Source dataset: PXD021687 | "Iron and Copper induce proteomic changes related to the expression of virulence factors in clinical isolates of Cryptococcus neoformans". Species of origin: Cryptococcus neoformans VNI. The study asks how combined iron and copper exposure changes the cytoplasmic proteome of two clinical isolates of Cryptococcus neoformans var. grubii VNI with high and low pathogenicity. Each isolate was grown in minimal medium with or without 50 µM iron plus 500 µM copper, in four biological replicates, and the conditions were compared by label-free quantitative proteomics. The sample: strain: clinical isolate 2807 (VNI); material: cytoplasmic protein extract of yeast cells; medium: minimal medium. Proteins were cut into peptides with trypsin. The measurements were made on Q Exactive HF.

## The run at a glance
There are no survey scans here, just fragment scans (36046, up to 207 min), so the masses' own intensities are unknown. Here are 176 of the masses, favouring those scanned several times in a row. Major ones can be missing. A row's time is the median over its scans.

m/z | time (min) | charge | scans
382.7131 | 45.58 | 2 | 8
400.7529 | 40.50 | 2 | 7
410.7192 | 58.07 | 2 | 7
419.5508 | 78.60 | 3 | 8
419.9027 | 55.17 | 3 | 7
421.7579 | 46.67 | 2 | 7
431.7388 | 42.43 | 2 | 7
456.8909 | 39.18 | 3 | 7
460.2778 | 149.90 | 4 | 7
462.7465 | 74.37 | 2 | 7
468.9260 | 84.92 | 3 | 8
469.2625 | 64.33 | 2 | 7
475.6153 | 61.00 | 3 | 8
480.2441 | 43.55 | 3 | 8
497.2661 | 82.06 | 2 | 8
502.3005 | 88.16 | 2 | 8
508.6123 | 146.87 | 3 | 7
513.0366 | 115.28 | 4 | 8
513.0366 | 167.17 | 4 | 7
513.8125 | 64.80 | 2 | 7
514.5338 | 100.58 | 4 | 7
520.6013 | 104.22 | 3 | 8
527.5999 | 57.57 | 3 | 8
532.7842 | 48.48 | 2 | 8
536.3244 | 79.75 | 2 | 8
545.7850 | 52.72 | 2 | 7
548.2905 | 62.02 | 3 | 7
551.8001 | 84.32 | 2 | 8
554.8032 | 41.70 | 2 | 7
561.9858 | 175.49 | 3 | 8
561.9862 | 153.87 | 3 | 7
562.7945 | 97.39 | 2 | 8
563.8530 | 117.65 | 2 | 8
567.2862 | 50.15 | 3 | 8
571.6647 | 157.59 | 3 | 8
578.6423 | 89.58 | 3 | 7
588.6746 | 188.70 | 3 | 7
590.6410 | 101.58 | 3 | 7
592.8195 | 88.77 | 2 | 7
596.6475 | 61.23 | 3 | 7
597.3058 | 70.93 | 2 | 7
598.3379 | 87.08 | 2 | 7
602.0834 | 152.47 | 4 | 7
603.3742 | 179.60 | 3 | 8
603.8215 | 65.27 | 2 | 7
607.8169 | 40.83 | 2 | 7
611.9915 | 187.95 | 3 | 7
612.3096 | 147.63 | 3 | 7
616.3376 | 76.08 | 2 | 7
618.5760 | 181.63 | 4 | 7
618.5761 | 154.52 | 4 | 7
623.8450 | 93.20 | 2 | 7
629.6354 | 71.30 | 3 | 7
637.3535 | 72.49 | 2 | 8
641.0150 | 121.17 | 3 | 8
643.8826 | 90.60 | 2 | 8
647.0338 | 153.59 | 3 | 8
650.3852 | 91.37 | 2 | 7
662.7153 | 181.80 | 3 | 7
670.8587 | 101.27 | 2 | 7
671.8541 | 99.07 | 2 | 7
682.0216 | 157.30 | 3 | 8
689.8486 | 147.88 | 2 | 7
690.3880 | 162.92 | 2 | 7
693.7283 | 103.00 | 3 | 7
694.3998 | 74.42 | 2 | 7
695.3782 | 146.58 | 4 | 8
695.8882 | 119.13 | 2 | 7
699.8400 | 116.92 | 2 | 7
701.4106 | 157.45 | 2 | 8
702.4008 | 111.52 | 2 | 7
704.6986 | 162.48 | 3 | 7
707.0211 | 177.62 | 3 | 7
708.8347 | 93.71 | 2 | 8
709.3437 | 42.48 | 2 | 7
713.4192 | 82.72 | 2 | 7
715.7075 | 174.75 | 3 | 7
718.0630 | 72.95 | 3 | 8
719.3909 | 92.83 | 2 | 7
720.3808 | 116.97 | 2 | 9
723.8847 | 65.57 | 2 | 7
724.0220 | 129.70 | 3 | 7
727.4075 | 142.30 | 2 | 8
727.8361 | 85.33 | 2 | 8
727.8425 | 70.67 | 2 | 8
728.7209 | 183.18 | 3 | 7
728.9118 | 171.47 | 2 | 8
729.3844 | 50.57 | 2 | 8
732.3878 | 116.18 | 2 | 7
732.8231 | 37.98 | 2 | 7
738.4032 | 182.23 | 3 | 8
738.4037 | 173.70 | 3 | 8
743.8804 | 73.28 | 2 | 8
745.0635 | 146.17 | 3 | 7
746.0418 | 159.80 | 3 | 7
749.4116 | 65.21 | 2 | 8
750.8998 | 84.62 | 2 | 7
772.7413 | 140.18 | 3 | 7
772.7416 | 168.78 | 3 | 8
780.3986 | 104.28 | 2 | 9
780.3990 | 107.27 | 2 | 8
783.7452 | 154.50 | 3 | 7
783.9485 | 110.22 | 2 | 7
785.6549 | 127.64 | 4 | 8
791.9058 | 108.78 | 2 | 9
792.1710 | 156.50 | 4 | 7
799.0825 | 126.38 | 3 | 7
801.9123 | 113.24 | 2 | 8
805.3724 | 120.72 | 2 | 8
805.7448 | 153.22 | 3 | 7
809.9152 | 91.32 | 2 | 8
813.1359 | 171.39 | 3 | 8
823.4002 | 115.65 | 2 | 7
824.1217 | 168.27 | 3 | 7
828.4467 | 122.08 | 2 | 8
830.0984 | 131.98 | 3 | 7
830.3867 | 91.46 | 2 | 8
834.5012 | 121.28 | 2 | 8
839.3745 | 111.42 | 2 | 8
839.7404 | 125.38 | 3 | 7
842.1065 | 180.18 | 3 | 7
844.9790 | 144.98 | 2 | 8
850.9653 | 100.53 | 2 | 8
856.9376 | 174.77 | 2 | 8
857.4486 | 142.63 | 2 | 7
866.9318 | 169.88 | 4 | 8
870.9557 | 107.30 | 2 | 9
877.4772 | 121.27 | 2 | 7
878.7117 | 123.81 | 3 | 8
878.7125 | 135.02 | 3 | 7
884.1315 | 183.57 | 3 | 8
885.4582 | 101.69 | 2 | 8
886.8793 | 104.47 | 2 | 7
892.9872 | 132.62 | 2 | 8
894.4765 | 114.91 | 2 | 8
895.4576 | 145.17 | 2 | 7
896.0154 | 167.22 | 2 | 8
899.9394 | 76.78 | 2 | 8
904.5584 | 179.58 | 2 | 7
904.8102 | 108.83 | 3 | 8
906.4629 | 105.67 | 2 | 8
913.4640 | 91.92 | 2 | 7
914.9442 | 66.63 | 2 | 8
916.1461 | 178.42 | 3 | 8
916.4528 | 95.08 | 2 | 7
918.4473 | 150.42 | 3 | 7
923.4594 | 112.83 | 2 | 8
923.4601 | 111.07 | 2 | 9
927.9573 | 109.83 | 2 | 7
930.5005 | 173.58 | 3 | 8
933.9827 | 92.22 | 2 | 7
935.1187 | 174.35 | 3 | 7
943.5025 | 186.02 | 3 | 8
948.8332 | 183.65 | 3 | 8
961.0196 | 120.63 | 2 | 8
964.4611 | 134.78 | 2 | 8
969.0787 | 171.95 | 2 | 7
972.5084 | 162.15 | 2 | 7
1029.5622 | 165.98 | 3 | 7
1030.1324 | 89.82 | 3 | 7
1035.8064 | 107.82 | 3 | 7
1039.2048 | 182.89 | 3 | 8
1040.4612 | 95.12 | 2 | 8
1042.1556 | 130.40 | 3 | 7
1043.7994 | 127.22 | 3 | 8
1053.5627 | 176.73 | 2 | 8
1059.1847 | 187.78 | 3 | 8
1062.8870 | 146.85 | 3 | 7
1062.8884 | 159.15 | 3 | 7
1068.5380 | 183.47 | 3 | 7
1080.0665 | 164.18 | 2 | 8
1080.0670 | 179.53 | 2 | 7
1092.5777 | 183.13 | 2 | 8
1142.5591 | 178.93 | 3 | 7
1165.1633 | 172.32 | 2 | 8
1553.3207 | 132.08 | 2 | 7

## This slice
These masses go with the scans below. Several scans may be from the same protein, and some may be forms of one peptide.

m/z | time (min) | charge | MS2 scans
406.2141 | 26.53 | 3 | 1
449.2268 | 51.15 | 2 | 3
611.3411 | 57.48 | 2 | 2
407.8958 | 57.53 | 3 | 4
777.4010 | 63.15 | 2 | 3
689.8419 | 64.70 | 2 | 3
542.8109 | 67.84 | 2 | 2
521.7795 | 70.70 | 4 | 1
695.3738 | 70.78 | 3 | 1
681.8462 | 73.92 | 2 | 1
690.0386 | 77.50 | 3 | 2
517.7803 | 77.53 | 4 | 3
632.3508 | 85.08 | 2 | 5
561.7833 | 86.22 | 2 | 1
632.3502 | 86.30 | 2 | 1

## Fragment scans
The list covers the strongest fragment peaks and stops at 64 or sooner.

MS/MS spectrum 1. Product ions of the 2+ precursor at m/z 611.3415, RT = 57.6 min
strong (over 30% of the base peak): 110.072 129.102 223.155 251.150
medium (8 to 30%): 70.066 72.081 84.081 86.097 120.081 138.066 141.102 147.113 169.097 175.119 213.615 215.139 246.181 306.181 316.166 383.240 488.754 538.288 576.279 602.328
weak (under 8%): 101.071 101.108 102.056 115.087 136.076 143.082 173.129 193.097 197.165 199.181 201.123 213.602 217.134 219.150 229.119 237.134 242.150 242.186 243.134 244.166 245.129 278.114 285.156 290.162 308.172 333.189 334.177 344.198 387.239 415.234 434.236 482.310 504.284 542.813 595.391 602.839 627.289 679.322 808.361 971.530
Peptide: HLGGFDIVHVK
Confidence: very strong
Source protein: 40S ribosomal protein S4 (CNAG_00640, J9VF99)
Interpreted peaks:
* 72.081 = imm. V
* 84.081 = imm. K-NH3
* 86.097 = imm. L/I
* 101.108 = imm. K
* 110.072 = imm. H
* 120.081 = imm. F
* 129.102 = y1-H2O
* 147.113 = y1
* 201.123 = internal DI-CO
* 223.155 = a2
* 229.119 = internal DI
* 237.134 = internal VH
* 246.181 = y2
* 251.150 = b2
* 290.162 = b3-H2O
* 308.172 = b3
* 383.240 = y3
* 482.310 = y4
* 488.754 = b9^2
* 538.288 = b10^2
* 542.813 = y10^2
* 595.391 = y5
* 627.289 = b6
* 971.530 = y9

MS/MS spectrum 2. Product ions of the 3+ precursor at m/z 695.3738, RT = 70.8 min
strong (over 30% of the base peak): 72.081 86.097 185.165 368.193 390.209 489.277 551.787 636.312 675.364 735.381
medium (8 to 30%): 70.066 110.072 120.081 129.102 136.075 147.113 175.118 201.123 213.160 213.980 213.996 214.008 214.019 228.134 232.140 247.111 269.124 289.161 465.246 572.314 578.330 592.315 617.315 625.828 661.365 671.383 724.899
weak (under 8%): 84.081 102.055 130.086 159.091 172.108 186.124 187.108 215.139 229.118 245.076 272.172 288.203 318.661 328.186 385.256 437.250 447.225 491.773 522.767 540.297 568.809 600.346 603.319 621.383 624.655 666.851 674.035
Peptide: IVDHIKFEPGNVVM[+15.9949]VTGGR
Confidence: very strong
Source protein: 40S ribosomal protein S4 (CNAG_00640, J9VF99)
Interpreted peaks:
* 70.066 = imm. P
* 72.081 = imm. V
* 84.081 = imm. K-NH3
* 86.097 = imm. L/I
* 102.055 = imm. E
* 110.072 = imm. H
* 120.081 = imm. F
* 175.118 = y1
* 185.165 = a2
* 201.123 = internal VT
* 213.160 = b2
* 232.140 = y2
* 247.111 = internal VM[+15.9949]
* 269.124 = internal PGN
* 289.161 = y3
* 318.661 = y6^2
* 328.186 = b3
* 368.193 = y7^2
* 390.209 = y4
* 437.250 = a4
* 447.225 = internal VM[+15.9949]VT
* 465.246 = b4
* 489.277 = y5
* 491.773 = b8^2
* 540.297 = b9^2
* 551.787 = y11^2
* 568.809 = b10^2
* 572.314 = y6-CH4SO
* 578.330 = b5
* 617.315 = b11-NH3^2
* 624.655 = y17^3
* 625.828 = b11^2
* 636.312 = y6
* 666.851 = b12-NH3^2
* 671.383 = y7-CH4SO
* 674.035 = p-CH4SO^3
* 675.364 = b12^2
* 724.899 = b13^2
* 735.381 = y7

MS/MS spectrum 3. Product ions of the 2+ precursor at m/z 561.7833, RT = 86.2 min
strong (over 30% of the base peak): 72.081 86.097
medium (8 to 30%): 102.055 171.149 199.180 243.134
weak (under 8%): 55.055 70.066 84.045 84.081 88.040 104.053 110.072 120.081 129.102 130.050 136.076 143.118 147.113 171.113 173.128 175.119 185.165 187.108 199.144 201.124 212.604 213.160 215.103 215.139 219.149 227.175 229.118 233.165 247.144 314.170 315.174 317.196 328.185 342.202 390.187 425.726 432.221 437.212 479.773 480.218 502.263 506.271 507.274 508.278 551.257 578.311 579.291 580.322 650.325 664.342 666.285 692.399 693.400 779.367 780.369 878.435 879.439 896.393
Peptide: LLDMAFDAAR
Confidence: very strong
Source protein: Uncharacterized protein (CNAG_05226, J9VM32)
Interpreted peaks:
* 86.097 = imm. L/I
* 88.040 = imm. D
* 104.053 = imm. M
* 120.081 = imm. F
* 175.119 = y1
* 199.180 = a2
* 201.124 = internal LD-CO
* 227.175 = b2
* 229.118 = internal LD
* 317.196 = y3
* 342.202 = b3
* 432.221 = y4
* 579.291 = y5
* 650.325 = y6
* 896.393 = y8

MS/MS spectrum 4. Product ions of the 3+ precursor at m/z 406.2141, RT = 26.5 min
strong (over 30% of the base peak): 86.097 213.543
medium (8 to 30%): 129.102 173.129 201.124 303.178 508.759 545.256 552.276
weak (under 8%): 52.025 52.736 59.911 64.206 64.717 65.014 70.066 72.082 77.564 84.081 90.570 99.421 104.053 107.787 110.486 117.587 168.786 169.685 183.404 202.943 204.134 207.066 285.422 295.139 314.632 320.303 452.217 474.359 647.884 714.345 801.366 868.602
Peptide: LSIAEERDQR
Confidence: strong
Source protein: 40S ribosomal protein S4 (CNAG_00640, J9VF99)
Interpreted peaks:
* 86.097 = imm. L/I
* 173.129 = a2
* 201.124 = b2
* 303.178 = y2
* 452.217 = y7^2
* 508.759 = y8^2
* 552.276 = y9^2

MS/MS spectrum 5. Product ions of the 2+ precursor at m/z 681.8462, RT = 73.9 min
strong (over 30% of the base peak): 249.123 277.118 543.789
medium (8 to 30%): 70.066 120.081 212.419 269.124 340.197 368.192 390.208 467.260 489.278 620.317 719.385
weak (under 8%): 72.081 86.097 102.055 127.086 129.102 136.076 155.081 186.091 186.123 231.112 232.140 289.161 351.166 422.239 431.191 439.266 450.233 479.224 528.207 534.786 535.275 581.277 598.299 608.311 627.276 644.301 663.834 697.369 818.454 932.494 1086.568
Relative to scan 2, this peptide measures about 721.42 Da lighter. Shared peaks include that scan's y2, y3, y4 and y5.
Peptide: FEPGNVVMVTGGR
Confidence: very strong
Source protein: 40S ribosomal protein S4 (CNAG_00640, J9VF99)
Interpreted peaks:
* 70.066 = imm. P
* 72.081 = imm. V
* 102.055 = imm. E
* 120.081 = imm. F
* 127.086 = internal PG-CO
* 155.081 = internal PG
* 232.140 = y2
* 249.123 = a2
* 269.124 = internal PGN
* 277.118 = b2
* 289.161 = y3
* 368.192 = internal PGNV
* 390.208 = y4
* 431.191 = b4
* 467.260 = internal PGNVV
* 489.278 = y5
* 528.207 = b5-NH3
* 534.786 = y11-H2O^2
* 535.275 = y11-NH3^2
* 543.789 = y11^2
* 598.299 = internal PGNVVM
* 608.311 = y12^2
* 620.317 = y6
* 627.276 = b6-NH3
* 644.301 = b6
* 719.385 = y7
* 818.454 = y8
* 932.494 = y9
* 1086.568 = y11

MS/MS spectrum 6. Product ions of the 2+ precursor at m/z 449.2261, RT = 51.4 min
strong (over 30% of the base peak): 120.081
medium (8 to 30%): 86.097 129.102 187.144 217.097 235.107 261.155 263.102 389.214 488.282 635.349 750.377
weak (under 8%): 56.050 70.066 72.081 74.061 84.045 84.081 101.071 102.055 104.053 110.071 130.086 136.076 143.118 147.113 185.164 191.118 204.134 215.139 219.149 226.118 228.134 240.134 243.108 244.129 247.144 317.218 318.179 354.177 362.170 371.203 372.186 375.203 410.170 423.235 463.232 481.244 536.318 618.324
Peptide: FDFVQNK
Confidence: very strong
Source protein: 40S ribosomal protein S4 (CNAG_00640, J9VF99)
Interpreted peaks:
* 72.081 = imm. V
* 84.045 = imm. Q-NH3
* 84.081 = imm. K-NH3
* 101.071 = imm. Q
* 120.081 = imm. F
* 129.102 = y1-H2O
* 130.086 = y1-NH3
* 147.113 = y1
* 219.149 = internal FV-CO
* 228.134 = internal VQ
* 235.107 = a2
* 243.108 = internal QN
* 244.129 = y2-NH3
* 247.144 = internal FV
* 261.155 = y2
* 263.102 = b2
* 318.179 = y5^2
* 362.170 = internal DFV
* 371.203 = y3-H2O
* 372.186 = y3-NH3
* 375.203 = internal FVQ
* 389.214 = y3
* 410.170 = b3
* 488.282 = y4
* 618.324 = y5-NH3
* 635.349 = y5
* 750.377 = y6

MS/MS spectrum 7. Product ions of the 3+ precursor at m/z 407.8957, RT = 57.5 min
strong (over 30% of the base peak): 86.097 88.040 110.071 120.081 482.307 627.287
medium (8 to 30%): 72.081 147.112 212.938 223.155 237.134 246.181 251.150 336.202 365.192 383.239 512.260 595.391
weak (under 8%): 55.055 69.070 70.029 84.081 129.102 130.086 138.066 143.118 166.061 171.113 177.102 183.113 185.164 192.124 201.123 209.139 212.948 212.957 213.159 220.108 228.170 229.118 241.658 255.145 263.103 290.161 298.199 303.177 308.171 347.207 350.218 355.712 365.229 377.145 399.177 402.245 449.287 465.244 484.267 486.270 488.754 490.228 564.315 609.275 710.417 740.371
Same neutral mass as scan 1, at another charge and at about the same time. Shared peaks include scan 1's b3, b6, b9^2, y1, y2, y3, y4 and y5.
Peptide: HLGGFDIVHVK
Confidence: very strong
Source protein: 40S ribosomal protein S4 (CNAG_00640, J9VF99)
Interpreted peaks:
* 72.081 = imm. V
* 84.081 = imm. K-NH3
* 86.097 = imm. L/I
* 88.040 = imm. D
* 110.071 = imm. H
* 120.081 = imm. F
* 129.102 = y1-H2O
* 130.086 = y1-NH3
* 143.118 = internal LG-CO
* 147.112 = y1
* 171.113 = internal LG
* 185.164 = internal IV-CO
* 192.124 = y3^2
* 201.123 = internal DI-CO
* 209.139 = internal VH-CO
* 213.159 = internal IV
* 223.155 = a2
* 228.170 = y2-H2O
* 229.118 = internal DI
* 237.134 = internal VH
* 241.658 = y4^2
* 246.181 = y2
* 251.150 = b2
* 263.103 = internal FD
* 290.161 = b3-H2O
* 298.199 = y5^2
* 308.171 = b3
* 336.202 = internal VHV
* 350.218 = internal IVH
* 355.712 = y6^2
* 365.192 = b4
* 365.229 = y3-H2O
* 377.145 = internal GGFD
* 383.239 = y3
* 449.287 = internal IVHV
* 465.244 = internal DIVH
* 482.307 = y4
* 484.267 = a5
* 486.270 = y9^2
* 488.754 = b9^2
* 512.260 = b5
* 595.391 = y5
* 609.275 = b6-H2O
* 627.287 = b6
* 710.417 = y6
* 740.371 = b7

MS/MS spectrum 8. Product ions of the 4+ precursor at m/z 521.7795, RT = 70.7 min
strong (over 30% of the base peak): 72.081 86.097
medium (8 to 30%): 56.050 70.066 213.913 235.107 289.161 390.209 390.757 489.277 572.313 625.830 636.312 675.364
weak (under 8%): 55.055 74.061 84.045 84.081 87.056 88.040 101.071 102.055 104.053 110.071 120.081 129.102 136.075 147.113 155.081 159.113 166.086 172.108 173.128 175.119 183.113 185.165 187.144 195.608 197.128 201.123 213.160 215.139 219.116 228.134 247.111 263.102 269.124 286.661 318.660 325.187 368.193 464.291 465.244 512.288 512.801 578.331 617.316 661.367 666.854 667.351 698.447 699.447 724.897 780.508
Same neutral mass as scan 2, at another charge and at about the same time. The peaks in common include that scan's b13^2, y1, y3, y4, y5, y6, y6^2 and y7^2.
Peptide: IVDHIKFEPGNVVM[+15.9949]VTGGR
Confidence: very strong
Source protein: 40S ribosomal protein S4 (CNAG_00640, J9VF99)
Interpreted peaks:
* 70.066 = imm. P
* 72.081 = imm. V
* 74.061 = imm. T
* 84.045 = imm. E-H2O
* 84.081 = imm. K-NH3
* 86.097 = imm. L/I
* 87.056 = imm. N
* 88.040 = imm. D
* 102.055 = imm. E
* 104.053 = imm. M
* 110.071 = imm. H
* 120.081 = imm. F
* 155.081 = internal PG
* 173.128 = internal VT-CO
* 175.119 = y1
* 183.113 = internal VT-H2O
* 185.165 = a2
* 195.608 = y4^2
* 201.123 = internal VT
* 213.160 = b2
* 219.116 = internal VM[+15.9949]-CO
* 247.111 = internal VM[+15.9949]
* 269.124 = internal PGN
* 286.661 = y6-CH4SO^2
* 289.161 = y3
* 318.660 = y6^2
* 368.193 = y7^2
* 390.209 = y4
* 465.244 = b4
* 489.277 = y5
* 572.313 = y6-CH4SO
* 578.331 = b5
* 617.316 = b11-NH3^2
* 625.830 = b11^2
* 636.312 = y6
* 666.854 = b12-NH3^2
* 667.351 = b12-NH3^2 13C
* 675.364 = b12^2
* 724.897 = b13^2

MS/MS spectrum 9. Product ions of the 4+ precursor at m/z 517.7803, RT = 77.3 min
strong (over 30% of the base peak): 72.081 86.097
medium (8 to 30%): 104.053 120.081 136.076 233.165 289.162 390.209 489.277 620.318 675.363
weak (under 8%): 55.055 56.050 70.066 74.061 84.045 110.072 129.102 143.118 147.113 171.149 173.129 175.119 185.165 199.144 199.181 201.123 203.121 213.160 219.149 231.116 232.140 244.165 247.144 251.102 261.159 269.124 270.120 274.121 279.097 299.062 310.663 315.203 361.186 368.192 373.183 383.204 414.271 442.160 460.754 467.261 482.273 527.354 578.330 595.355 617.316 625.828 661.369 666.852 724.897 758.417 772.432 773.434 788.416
Relative to scan 8, the neutral mass is about 16.00 Da lighter. The peaks in common include that scan's b5, b11^2, b12^2, b13^2, y1, y3, y4 and y5. Moved by the same mass, divided by the ion's charge: that scan's y6 to 620.318, y6^2 to 310.663.
Peptide: IVDHIKFEPGNVVMVTGGR
Confidence: very strong
Source protein: 40S ribosomal protein S4 (CNAG_00640, J9VF99)
Interpreted peaks:
* 70.066 = imm. P
* 72.081 = imm. V
* 74.061 = imm. T
* 84.045 = imm. E-H2O
* 86.097 = imm. L/I
* 104.053 = imm. M
* 110.072 = imm. H
* 120.081 = imm. F
* 171.149 = internal VV-CO
* 173.129 = internal VT-CO
* 175.119 = y1
* 185.165 = a2
* 199.144 = internal VV
* 201.123 = internal VT
* 203.121 = internal VM-CO
* 213.160 = b2
* 231.116 = internal VM
* 232.140 = y2
* 269.124 = internal PGN
* 289.162 = y3
* 310.663 = y6^2
* 368.192 = internal PGNV
* 373.183 = y4-NH3
* 390.209 = y4
* 467.261 = internal PGNVV
* 489.277 = y5
* 578.330 = b5
* 617.316 = b11-NH3^2
* 620.318 = y6
* 625.828 = b11^2
* 666.852 = b12-NH3^2
* 675.363 = b12^2
* 724.897 = b13^2

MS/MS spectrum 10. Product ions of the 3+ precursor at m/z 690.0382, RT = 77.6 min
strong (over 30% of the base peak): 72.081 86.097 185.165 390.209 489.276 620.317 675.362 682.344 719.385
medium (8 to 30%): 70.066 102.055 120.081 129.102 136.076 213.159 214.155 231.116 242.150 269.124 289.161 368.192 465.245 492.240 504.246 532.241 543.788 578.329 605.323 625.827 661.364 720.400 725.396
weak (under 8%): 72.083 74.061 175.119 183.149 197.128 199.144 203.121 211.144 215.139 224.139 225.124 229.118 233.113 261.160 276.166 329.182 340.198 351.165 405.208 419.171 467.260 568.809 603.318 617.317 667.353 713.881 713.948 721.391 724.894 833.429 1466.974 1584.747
Same neutral mass as scan 9, at another charge and at about the same time. The peaks in common include scan 9's b11^2, b12^2, b13^2, y1, y3, y4, y5 and y6.
Peptide: IVDHIKFEPGNVVMVTGGR
Confidence: very strong
Source protein: 40S ribosomal protein S4 (CNAG_00640, J9VF99)
Interpreted peaks:
* 70.066 = imm. P
* 72.081 = imm. V
* 74.061 = imm. T
* 86.097 = imm. L/I
* 102.055 = imm. E
* 120.081 = imm. F
* 175.119 = y1
* 185.165 = a2
* 199.144 = internal VV
* 203.121 = internal VM-CO
* 213.159 = b2
* 231.116 = internal VM
* 269.124 = internal PGN
* 289.161 = y3
* 368.192 = internal PGNV
* 390.209 = y4
* 465.245 = b4
* 467.260 = internal PGNVV
* 489.276 = y5
* 543.788 = y11^2
* 568.809 = b10^2
* 578.329 = b5
* 617.317 = b11-NH3^2
* 620.317 = y6
* 625.827 = b11^2
* 675.362 = b12^2
* 719.385 = y7
* 724.894 = b13^2
* 725.396 = b13^2 13C

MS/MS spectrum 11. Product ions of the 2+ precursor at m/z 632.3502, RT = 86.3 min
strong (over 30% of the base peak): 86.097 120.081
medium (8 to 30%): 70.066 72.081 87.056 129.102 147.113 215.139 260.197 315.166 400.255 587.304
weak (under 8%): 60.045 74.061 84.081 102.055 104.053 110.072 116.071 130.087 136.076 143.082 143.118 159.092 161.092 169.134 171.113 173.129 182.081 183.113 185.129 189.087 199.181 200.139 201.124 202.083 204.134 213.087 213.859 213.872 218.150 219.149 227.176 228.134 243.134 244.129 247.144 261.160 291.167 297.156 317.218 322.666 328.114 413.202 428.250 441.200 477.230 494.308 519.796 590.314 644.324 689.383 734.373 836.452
Peptide: LSNIFVIGEGSK
Confidence: very strong
Source protein: 40S ribosomal protein S4 (CNAG_00640, J9VF99)
Interpreted peaks:
* 60.045 = imm. S
* 72.081 = imm. V
* 84.081 = imm. K-NH3
* 86.097 = imm. L/I
* 87.056 = imm. N
* 102.055 = imm. E
* 120.081 = imm. F
* 129.102 = y1-H2O
* 130.087 = y1-NH3
* 143.118 = internal IG-CO
* 147.113 = y1
* 171.113 = internal IG
* 173.129 = a2
* 183.113 = b2-H2O
* 200.139 = internal NI-CO
* 201.124 = b2
* 202.083 = internal SN
* 219.149 = internal FV-CO
* 228.134 = internal NI
* 247.144 = internal FV
* 261.160 = internal IF
* 291.167 = y3
* 297.156 = b3-H2O
* 315.166 = b3
* 400.255 = a4
* 428.250 = b4
* 477.230 = y5
* 590.314 = y6
* 689.383 = y7
* 836.452 = y8

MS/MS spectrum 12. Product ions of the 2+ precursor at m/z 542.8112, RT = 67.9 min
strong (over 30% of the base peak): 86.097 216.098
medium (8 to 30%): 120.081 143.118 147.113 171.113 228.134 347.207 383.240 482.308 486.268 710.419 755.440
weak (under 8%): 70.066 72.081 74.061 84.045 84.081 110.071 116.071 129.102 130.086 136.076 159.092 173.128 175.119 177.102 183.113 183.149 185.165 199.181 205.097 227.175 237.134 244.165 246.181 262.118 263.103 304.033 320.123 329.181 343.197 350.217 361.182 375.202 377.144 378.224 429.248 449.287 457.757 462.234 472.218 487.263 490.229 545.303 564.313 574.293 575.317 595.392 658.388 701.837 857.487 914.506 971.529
Against scan 7, this peptide measures about 137.06 Da lighter. Shared peaks include scan 7's y1, y2, y3, y4, y5, y6 and y9^2. Moved by the same mass: that scan's b3 to 171.113 (b2 here), b4 to 228.134 (b3 here), b5 to 375.202 (b4 here), b6 to 490.229 (b5 here).
Peptide: LGGFDIVHVK
Confidence: very strong
Source protein: 40S ribosomal protein S4 (CNAG_00640, J9VF99)
Interpreted peaks:
* 72.081 = imm. V
* 84.081 = imm. K-NH3
* 86.097 = imm. L/I
* 110.071 = imm. H
* 120.081 = imm. F
* 129.102 = y1-H2O
* 130.086 = y1-NH3
* 143.118 = a2
* 147.113 = y1
* 171.113 = b2
* 177.102 = internal GF-CO
* 205.097 = internal GF
* 228.134 = b3
* 237.134 = internal VH
* 246.181 = y2
* 262.118 = internal GGF
* 263.103 = internal FD
* 320.123 = internal GFD
* 347.207 = a4
* 350.217 = internal IVH
* 375.202 = b4
* 377.144 = internal GGFD
* 383.240 = y3
* 429.248 = y7^2
* 449.287 = internal IVHV
* 457.757 = y8^2
* 462.234 = a5
* 472.218 = b5-H2O
* 482.308 = y4
* 486.268 = y9^2
* 490.229 = b5
* 595.392 = y5
* 710.419 = y6
* 857.487 = y7
* 914.506 = y8
* 971.529 = y9

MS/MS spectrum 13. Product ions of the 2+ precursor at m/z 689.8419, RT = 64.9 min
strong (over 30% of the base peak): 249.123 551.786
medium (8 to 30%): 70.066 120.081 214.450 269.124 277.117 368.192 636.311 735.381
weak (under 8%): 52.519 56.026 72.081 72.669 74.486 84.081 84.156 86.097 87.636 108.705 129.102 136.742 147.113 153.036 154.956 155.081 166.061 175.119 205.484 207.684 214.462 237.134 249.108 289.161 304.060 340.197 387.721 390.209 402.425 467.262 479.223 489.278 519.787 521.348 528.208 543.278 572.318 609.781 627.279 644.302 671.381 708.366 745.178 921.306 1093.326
Compared with scan 5, the neutral mass is about 15.99 Da heavier. Recurring here: that scan's b2, b6, y3, y4 and y5. Shifted by that mass, divided by the ion's charge: scan 5's y6 to 636.311, y7 to 735.381, y11^2 to 551.786.
Peptide: FEPGNVVM[+15.9949]VTGGR
Confidence: very strong
Source protein: 40S ribosomal protein S4 (CNAG_00640, J9VF99)
Interpreted peaks:
* 70.066 = imm. P
* 72.081 = imm. V
* 120.081 = imm. F
* 155.081 = internal PG
* 175.119 = y1
* 249.123 = a2
* 269.124 = internal PGN
* 277.117 = b2
* 289.161 = y3
* 368.192 = y7^2
* 390.209 = y4
* 467.262 = internal PGNVV
* 489.278 = y5
* 519.787 = y11-CH4SO^2
* 528.208 = b5-NH3
* 543.278 = y11-NH3^2
* 551.786 = y11^2
* 572.318 = y6-CH4SO
* 627.279 = b6-NH3
* 636.311 = y6
* 644.302 = b6
* 671.381 = y7-CH4SO
* 735.381 = y7

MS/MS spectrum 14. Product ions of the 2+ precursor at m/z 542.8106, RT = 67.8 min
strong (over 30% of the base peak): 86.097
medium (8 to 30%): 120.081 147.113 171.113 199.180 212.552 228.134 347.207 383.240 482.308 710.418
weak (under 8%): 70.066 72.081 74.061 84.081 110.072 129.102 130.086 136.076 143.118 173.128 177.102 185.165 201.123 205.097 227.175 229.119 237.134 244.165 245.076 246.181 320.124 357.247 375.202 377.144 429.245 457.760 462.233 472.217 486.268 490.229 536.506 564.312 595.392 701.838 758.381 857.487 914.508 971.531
Same precursor as scan 12 and at about the same time. The peaks in common include that scan's y5, y6, y7, y7^2, y8, y8^2, y9 and y9^2.
Peptide: LGGFDIVHVK
Confidence: very strong
Source protein: 40S ribosomal protein S4 (CNAG_00640, J9VF99)
Interpreted peaks:
* 72.081 = imm. V
* 84.081 = imm. K-NH3
* 86.097 = imm. L/I
* 110.072 = imm. H
* 120.081 = imm. F
* 129.102 = y1-H2O
* 130.086 = y1-NH3
* 143.118 = a2
* 147.113 = y1
* 171.113 = b2
* 177.102 = internal GF-CO
* 201.123 = internal DI-CO
* 205.097 = internal GF
* 228.134 = b3
* 229.119 = internal DI
* 237.134 = internal VH
* 246.181 = y2
* 320.124 = internal GFD
* 347.207 = a4
* 375.202 = b4
* 377.144 = internal GGFD
* 383.240 = y3
* 429.245 = y7^2
* 457.760 = y8^2
* 462.233 = a5
* 472.217 = b5-H2O
* 482.308 = y4
* 486.268 = y9^2
* 490.229 = b5
* 595.392 = y5
* 710.418 = y6
* 857.487 = y7
* 914.508 = y8
* 971.531 = y9

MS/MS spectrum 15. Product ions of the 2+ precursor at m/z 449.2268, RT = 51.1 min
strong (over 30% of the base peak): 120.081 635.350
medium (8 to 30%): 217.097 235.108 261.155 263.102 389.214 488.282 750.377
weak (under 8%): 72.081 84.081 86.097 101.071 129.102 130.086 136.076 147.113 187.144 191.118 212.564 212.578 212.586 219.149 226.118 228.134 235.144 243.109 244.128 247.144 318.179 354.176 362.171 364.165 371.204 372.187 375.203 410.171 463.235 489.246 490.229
The same precursor as scan 6 and at about the same time. Recurring here: that scan's b3, y1, y2, y3, y4, y5, y5^2 and y6.
Peptide: FDFVQNK
Confidence: very strong
Source protein: 40S ribosomal protein S4 (CNAG_00640, J9VF99)
Interpreted peaks:
* 72.081 = imm. V
* 84.081 = imm. K-NH3
* 101.071 = imm. Q
* 120.081 = imm. F
* 129.102 = y1-H2O
* 130.086 = y1-NH3
* 147.113 = y1
* 219.149 = internal FV-CO
* 228.134 = internal VQ
* 235.108 = a2
* 243.109 = internal QN
* 244.128 = y2-NH3
* 247.144 = internal FV
* 261.155 = y2
* 263.102 = b2
* 318.179 = y5^2
* 362.171 = internal DFV
* 371.204 = y3-H2O
* 372.187 = y3-NH3
* 375.203 = internal FVQ
* 389.214 = y3
* 410.171 = b3
* 488.282 = y4
* 489.246 = internal FVQN
* 490.229 = internal DFVQ
* 635.350 = y5
* 750.377 = y6

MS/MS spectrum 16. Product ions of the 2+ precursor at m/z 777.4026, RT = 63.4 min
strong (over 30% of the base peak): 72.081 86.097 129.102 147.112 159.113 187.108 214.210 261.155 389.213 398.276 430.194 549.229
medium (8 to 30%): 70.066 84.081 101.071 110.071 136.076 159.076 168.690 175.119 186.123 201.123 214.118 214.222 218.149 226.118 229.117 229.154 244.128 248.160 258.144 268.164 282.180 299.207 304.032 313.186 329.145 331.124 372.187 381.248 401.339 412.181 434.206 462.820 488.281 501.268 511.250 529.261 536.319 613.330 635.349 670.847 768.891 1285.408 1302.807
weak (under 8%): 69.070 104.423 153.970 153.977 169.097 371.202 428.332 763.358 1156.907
Compared with scan 15, this peptide measures about 656.35 Da heavier. The peaks in common include scan 15's y1, y2, y3, y4 and y5.
Peptide: VNDTVKFDFVQNK
Confidence: very strong
Source protein: 40S ribosomal protein S4 (CNAG_00640, J9VF99)
Interpreted peaks:
* 72.081 = imm. V
* 84.081 = imm. K-NH3
* 101.071 = imm. Q
* 129.102 = y1-H2O
* 147.112 = y1
* 186.123 = a2
* 214.118 = b2
* 244.128 = y2-NH3
* 261.155 = y2
* 329.145 = b3
* 331.124 = internal NDT
* 371.202 = y3-H2O
* 372.187 = y3-NH3
* 389.213 = y3
* 412.181 = b4-H2O
* 430.194 = b4
* 488.281 = y4
* 501.268 = a5
* 511.250 = b5-H2O
* 529.261 = b5
* 613.330 = y10^2
* 635.349 = y5
* 670.847 = y11^2
* 768.891 = p-NH3^2

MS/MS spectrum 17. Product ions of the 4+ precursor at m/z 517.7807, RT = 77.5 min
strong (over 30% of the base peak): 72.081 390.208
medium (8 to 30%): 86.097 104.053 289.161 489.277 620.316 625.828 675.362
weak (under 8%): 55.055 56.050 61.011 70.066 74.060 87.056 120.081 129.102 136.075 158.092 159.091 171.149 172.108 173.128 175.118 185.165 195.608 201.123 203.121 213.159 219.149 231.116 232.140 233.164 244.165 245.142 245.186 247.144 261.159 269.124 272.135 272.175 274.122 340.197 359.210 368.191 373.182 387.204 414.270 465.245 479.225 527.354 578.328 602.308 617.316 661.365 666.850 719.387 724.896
Same neutral mass as scan 10, in a different charge state and at about the same time. Shared peaks include that scan's b12^2, b13^2, y1, y3, y4, y5, y6 and y7.
Peptide: IVDHIKFEPGNVVMVTGGR
Confidence: very strong
Source protein: 40S ribosomal protein S4 (CNAG_00640, J9VF99)
Interpreted peaks:
* 70.066 = imm. P
* 72.081 = imm. V
* 74.060 = imm. T
* 86.097 = imm. L/I
* 87.056 = imm. N
* 104.053 = imm. M
* 120.081 = imm. F
* 158.092 = y1-NH3
* 173.128 = internal VT-CO
* 175.118 = y1
* 185.165 = a2
* 195.608 = y4^2
* 201.123 = internal VT
* 203.121 = internal VM-CO
* 213.159 = b2
* 231.116 = internal VM
* 232.140 = y2
* 245.142 = y5^2
* 269.124 = internal PGN
* 272.135 = y3-NH3
* 289.161 = y3
* 368.191 = internal PGNV
* 373.182 = y4-NH3
* 390.208 = y4
* 465.245 = b4
* 489.277 = y5
* 578.328 = b5
* 602.308 = y6-H2O
* 617.316 = b11-NH3^2
* 620.316 = y6
* 625.828 = b11^2
* 666.850 = b12-NH3^2
* 675.362 = b12^2
* 719.387 = y7
* 724.896 = b13^2

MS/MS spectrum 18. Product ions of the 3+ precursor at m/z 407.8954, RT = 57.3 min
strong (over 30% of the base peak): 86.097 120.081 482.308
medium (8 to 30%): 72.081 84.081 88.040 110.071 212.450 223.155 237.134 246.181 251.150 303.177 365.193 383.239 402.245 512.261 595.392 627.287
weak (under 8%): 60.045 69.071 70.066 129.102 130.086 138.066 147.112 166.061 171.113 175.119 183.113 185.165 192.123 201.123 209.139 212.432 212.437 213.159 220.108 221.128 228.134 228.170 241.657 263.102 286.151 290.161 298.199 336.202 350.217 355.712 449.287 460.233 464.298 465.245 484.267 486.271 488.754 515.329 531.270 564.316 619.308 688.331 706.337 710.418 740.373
Same precursor as scan 7 and at about the same time. Shared peaks include that scan's y3^2, y4, y4^2, y5, y5^2, y6, y6^2 and y9^2.
Peptide: HLGGFDIVHVK
Confidence: very strong
Source protein: 40S ribosomal protein S4 (CNAG_00640, J9VF99)
Interpreted peaks:
* 72.081 = imm. V
* 84.081 = imm. K-NH3
* 86.097 = imm. L/I
* 88.040 = imm. D
* 110.071 = imm. H
* 120.081 = imm. F
* 129.102 = y1-H2O
* 130.086 = y1-NH3
* 147.112 = y1
* 171.113 = internal LG
* 185.165 = internal IV-CO
* 192.123 = y3^2
* 209.139 = internal VH-CO
* 213.159 = internal IV
* 223.155 = a2
* 228.134 = internal LGG
* 228.170 = y2-H2O
* 237.134 = internal VH
* 241.657 = y4^2
* 246.181 = y2
* 251.150 = b2
* 263.102 = internal FD
* 290.161 = b3-H2O
* 298.199 = y5^2
* 336.202 = internal VHV
* 350.217 = internal IVH
* 355.712 = y6^2
* 365.193 = b4
* 383.239 = y3
* 449.287 = internal IVHV
* 464.298 = y4-H2O
* 465.245 = internal DIVH
* 482.308 = y4
* 484.267 = a5
* 486.271 = y9^2
* 488.754 = b9^2
* 512.261 = b5
* 595.392 = y5
* 627.287 = b6
* 710.418 = y6
* 740.373 = b7
Probable second peptide in the scan: KIFDDSLVQR/3 at m/z 407.56, with y1 175.119, y2 303.177, y3 402.245, y4 515.329, b5 619.308, b6 706.337

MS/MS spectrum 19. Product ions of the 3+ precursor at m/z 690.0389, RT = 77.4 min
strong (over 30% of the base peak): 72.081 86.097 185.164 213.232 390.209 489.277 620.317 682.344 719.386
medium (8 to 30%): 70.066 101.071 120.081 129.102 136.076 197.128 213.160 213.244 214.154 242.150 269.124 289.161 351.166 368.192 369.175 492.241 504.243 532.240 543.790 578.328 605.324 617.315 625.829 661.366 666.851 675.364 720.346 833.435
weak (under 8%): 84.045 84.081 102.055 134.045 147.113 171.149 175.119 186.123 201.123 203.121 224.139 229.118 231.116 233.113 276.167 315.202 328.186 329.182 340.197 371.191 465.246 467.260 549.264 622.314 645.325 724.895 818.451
Same neutral mass as scan 17, at another charge and at about the same time. The peaks in common include scan 17's b12^2, b13^2, y1, y3, y4, y5, y6 and y7.
Peptide: IVDHIKFEPGNVVMVTGGR
Confidence: very strong
Source protein: 40S ribosomal protein S4 (CNAG_00640, J9VF99)
Interpreted peaks:
* 70.066 = imm. P
* 72.081 = imm. V
* 84.045 = imm. E-H2O
* 84.081 = imm. K-NH3
* 86.097 = imm. L/I
* 102.055 = imm. E
* 120.081 = imm. F
* 175.119 = y1
* 185.164 = a2
* 201.123 = internal VT
* 203.121 = internal VM-CO
* 213.160 = b2
* 231.116 = internal VM
* 269.124 = internal PGN
* 289.161 = y3
* 328.186 = b3
* 368.192 = internal PGNV
* 390.209 = y4
* 465.246 = b4
* 467.260 = internal PGNVV
* 489.277 = y5
* 543.790 = y11^2
* 578.328 = b5
* 617.315 = b11-NH3^2
* 620.317 = y6
* 625.829 = b11^2
* 666.851 = b12-NH3^2
* 675.364 = b12^2
* 719.386 = y7
* 724.895 = b13^2
* 818.451 = y8

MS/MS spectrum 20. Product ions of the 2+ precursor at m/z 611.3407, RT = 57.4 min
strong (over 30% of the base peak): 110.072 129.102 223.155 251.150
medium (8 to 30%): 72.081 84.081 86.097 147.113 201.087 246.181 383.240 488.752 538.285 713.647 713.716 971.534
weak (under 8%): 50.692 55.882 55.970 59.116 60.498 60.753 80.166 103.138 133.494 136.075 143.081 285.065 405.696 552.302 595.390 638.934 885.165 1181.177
The same neutral mass as scan 7, at another charge and at about the same time. Recurring here: scan 7's b2, b9^2, y1, y2, y3 and y5.
Peptide: HLGGFDIVHVK
Confidence: very strong
Source protein: 40S ribosomal protein S4 (CNAG_00640, J9VF99)
Interpreted peaks:
* 72.081 = imm. V
* 84.081 = imm. K-NH3
* 86.097 = imm. L/I
* 110.072 = imm. H
* 129.102 = y1-H2O
* 147.113 = y1
* 223.155 = a2
* 246.181 = y2
* 251.150 = b2
* 383.240 = y3
* 488.752 = b9^2
* 538.285 = b10^2
* 595.390 = y5
* 971.534 = y9

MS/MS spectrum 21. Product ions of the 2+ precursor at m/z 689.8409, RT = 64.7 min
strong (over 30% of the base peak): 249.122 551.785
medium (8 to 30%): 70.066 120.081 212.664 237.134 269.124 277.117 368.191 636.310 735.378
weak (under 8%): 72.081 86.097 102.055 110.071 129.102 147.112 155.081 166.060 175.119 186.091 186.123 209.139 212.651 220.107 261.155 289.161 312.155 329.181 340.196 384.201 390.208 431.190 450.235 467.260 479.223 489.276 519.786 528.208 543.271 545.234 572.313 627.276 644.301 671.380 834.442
Same precursor as scan 13 and at about the same time. The peaks in common include scan 13's y1, y3, y4, y5, y6, y7, y7^2 and y11^2.
Peptide: FEPGNVVM[+15.9949]VTGGR
Confidence: very strong
Source protein: 40S ribosomal protein S4 (CNAG_00640, J9VF99)
Interpreted peaks:
* 70.066 = imm. P
* 72.081 = imm. V
* 102.055 = imm. E
* 120.081 = imm. F
* 155.081 = internal PG
* 175.119 = y1
* 249.122 = a2
* 269.124 = internal PGN
* 277.117 = b2
* 289.161 = y3
* 368.191 = y7^2
* 390.208 = y4
* 431.190 = b4
* 467.260 = internal PGNVV
* 489.276 = y5
* 519.786 = y11-CH4SO^2
* 528.208 = b5-NH3
* 543.271 = y11-NH3^2
* 545.234 = b5
* 551.785 = y11^2
* 572.313 = y6-CH4SO
* 627.276 = b6-NH3
* 636.310 = y6
* 644.301 = b6
* 671.380 = y7-CH4SO
* 735.378 = y7
* 834.442 = y8

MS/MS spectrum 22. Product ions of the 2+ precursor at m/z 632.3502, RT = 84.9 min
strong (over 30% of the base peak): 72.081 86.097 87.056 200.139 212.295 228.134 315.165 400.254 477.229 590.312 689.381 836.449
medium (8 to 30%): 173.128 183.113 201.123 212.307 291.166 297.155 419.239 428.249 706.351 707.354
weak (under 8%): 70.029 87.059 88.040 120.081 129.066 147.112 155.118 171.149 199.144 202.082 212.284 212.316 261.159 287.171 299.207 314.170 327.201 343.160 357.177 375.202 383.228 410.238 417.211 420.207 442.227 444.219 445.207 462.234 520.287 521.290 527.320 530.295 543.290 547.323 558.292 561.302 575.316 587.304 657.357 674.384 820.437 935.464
Same precursor as scan 11. Shared peaks include scan 11's b3, b4, y1, y3, y5, y6, y7 and y8.
Peptide: LSNIFVIGEGSK
Confidence: very strong
Source protein: 40S ribosomal protein S4 (CNAG_00640, J9VF99)
Interpreted peaks:
* 72.081 = imm. V
* 86.097 = imm. L/I
* 87.056 = imm. N
* 120.081 = imm. F
* 147.112 = y1
* 173.128 = a2
* 183.113 = b2-H2O
* 200.139 = internal NI-CO
* 201.123 = b2
* 202.082 = internal SN
* 228.134 = internal NI
* 261.159 = internal IF
* 287.171 = a3
* 291.166 = y3
* 297.155 = b3-H2O
* 315.165 = b3
* 357.177 = internal IGEG
* 375.202 = internal NIF
* 400.254 = a4
* 410.238 = b4-H2O
* 420.207 = y4
* 428.249 = b4
* 462.234 = internal SNIF
* 477.229 = y5
* 547.323 = a5
* 558.292 = b5-NH3
* 575.316 = b5
* 590.312 = y6
* 657.357 = b6-NH3
* 674.384 = b6
* 689.381 = y7
* 836.449 = y8

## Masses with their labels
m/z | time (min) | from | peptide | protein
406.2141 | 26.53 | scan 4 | LSIAEERDQR | 40S ribosomal protein S4 (J9VF99)
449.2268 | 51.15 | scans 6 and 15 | FDFVQNK | 40S ribosomal protein S4 (J9VF99)
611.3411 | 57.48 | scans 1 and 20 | HLGGFDIVHVK | 40S ribosomal protein S4 (J9VF99)
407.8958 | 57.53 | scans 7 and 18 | HLGGFDIVHVK | 40S ribosomal protein S4 (J9VF99)
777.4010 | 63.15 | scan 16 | VNDTVKFDFVQNK | 40S ribosomal protein S4 (J9VF99)
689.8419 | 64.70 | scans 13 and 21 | FEPGNVVM[+15.9949]VTGGR | 40S ribosomal protein S4 (J9VF99)
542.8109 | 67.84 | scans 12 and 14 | LGGFDIVHVK | 40S ribosomal protein S4 (J9VF99)
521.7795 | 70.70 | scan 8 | IVDHIKFEPGNVVM[+15.9949]VTGGR | 40S ribosomal protein S4 (J9VF99)
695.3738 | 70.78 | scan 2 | IVDHIKFEPGNVVM[+15.9949]VTGGR | 40S ribosomal protein S4 (J9VF99)
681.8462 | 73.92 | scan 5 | FEPGNVVMVTGGR | 40S ribosomal protein S4 (J9VF99)
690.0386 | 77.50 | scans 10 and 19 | IVDHIKFEPGNVVMVTGGR | 40S ribosomal protein S4 (J9VF99)
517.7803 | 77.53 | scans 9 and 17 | IVDHIKFEPGNVVMVTGGR | 40S ribosomal protein S4 (J9VF99)
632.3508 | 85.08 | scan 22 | LSNIFVIGEGSK | 40S ribosomal protein S4 (J9VF99)
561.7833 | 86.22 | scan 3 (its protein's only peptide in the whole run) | LLDMAFDAAR | Uncharacterized protein (J9VM32) (rests on one peptide)
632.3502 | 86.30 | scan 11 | LSNIFVIGEGSK | 40S ribosomal protein S4 (J9VF99)

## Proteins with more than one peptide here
- Scans 1, 2, 4, 5, 6, 7, 8, 9, 10, 11, 12, 13, 14, 15, 16, 17, 18, 19, 20, 21 and 22: 8 peptides of 40S ribosomal protein S4 (CNAG_00640, J9VF99). These scans cover residues 156-187, 201-211, 222-233 and 246-255 of its 263 residues.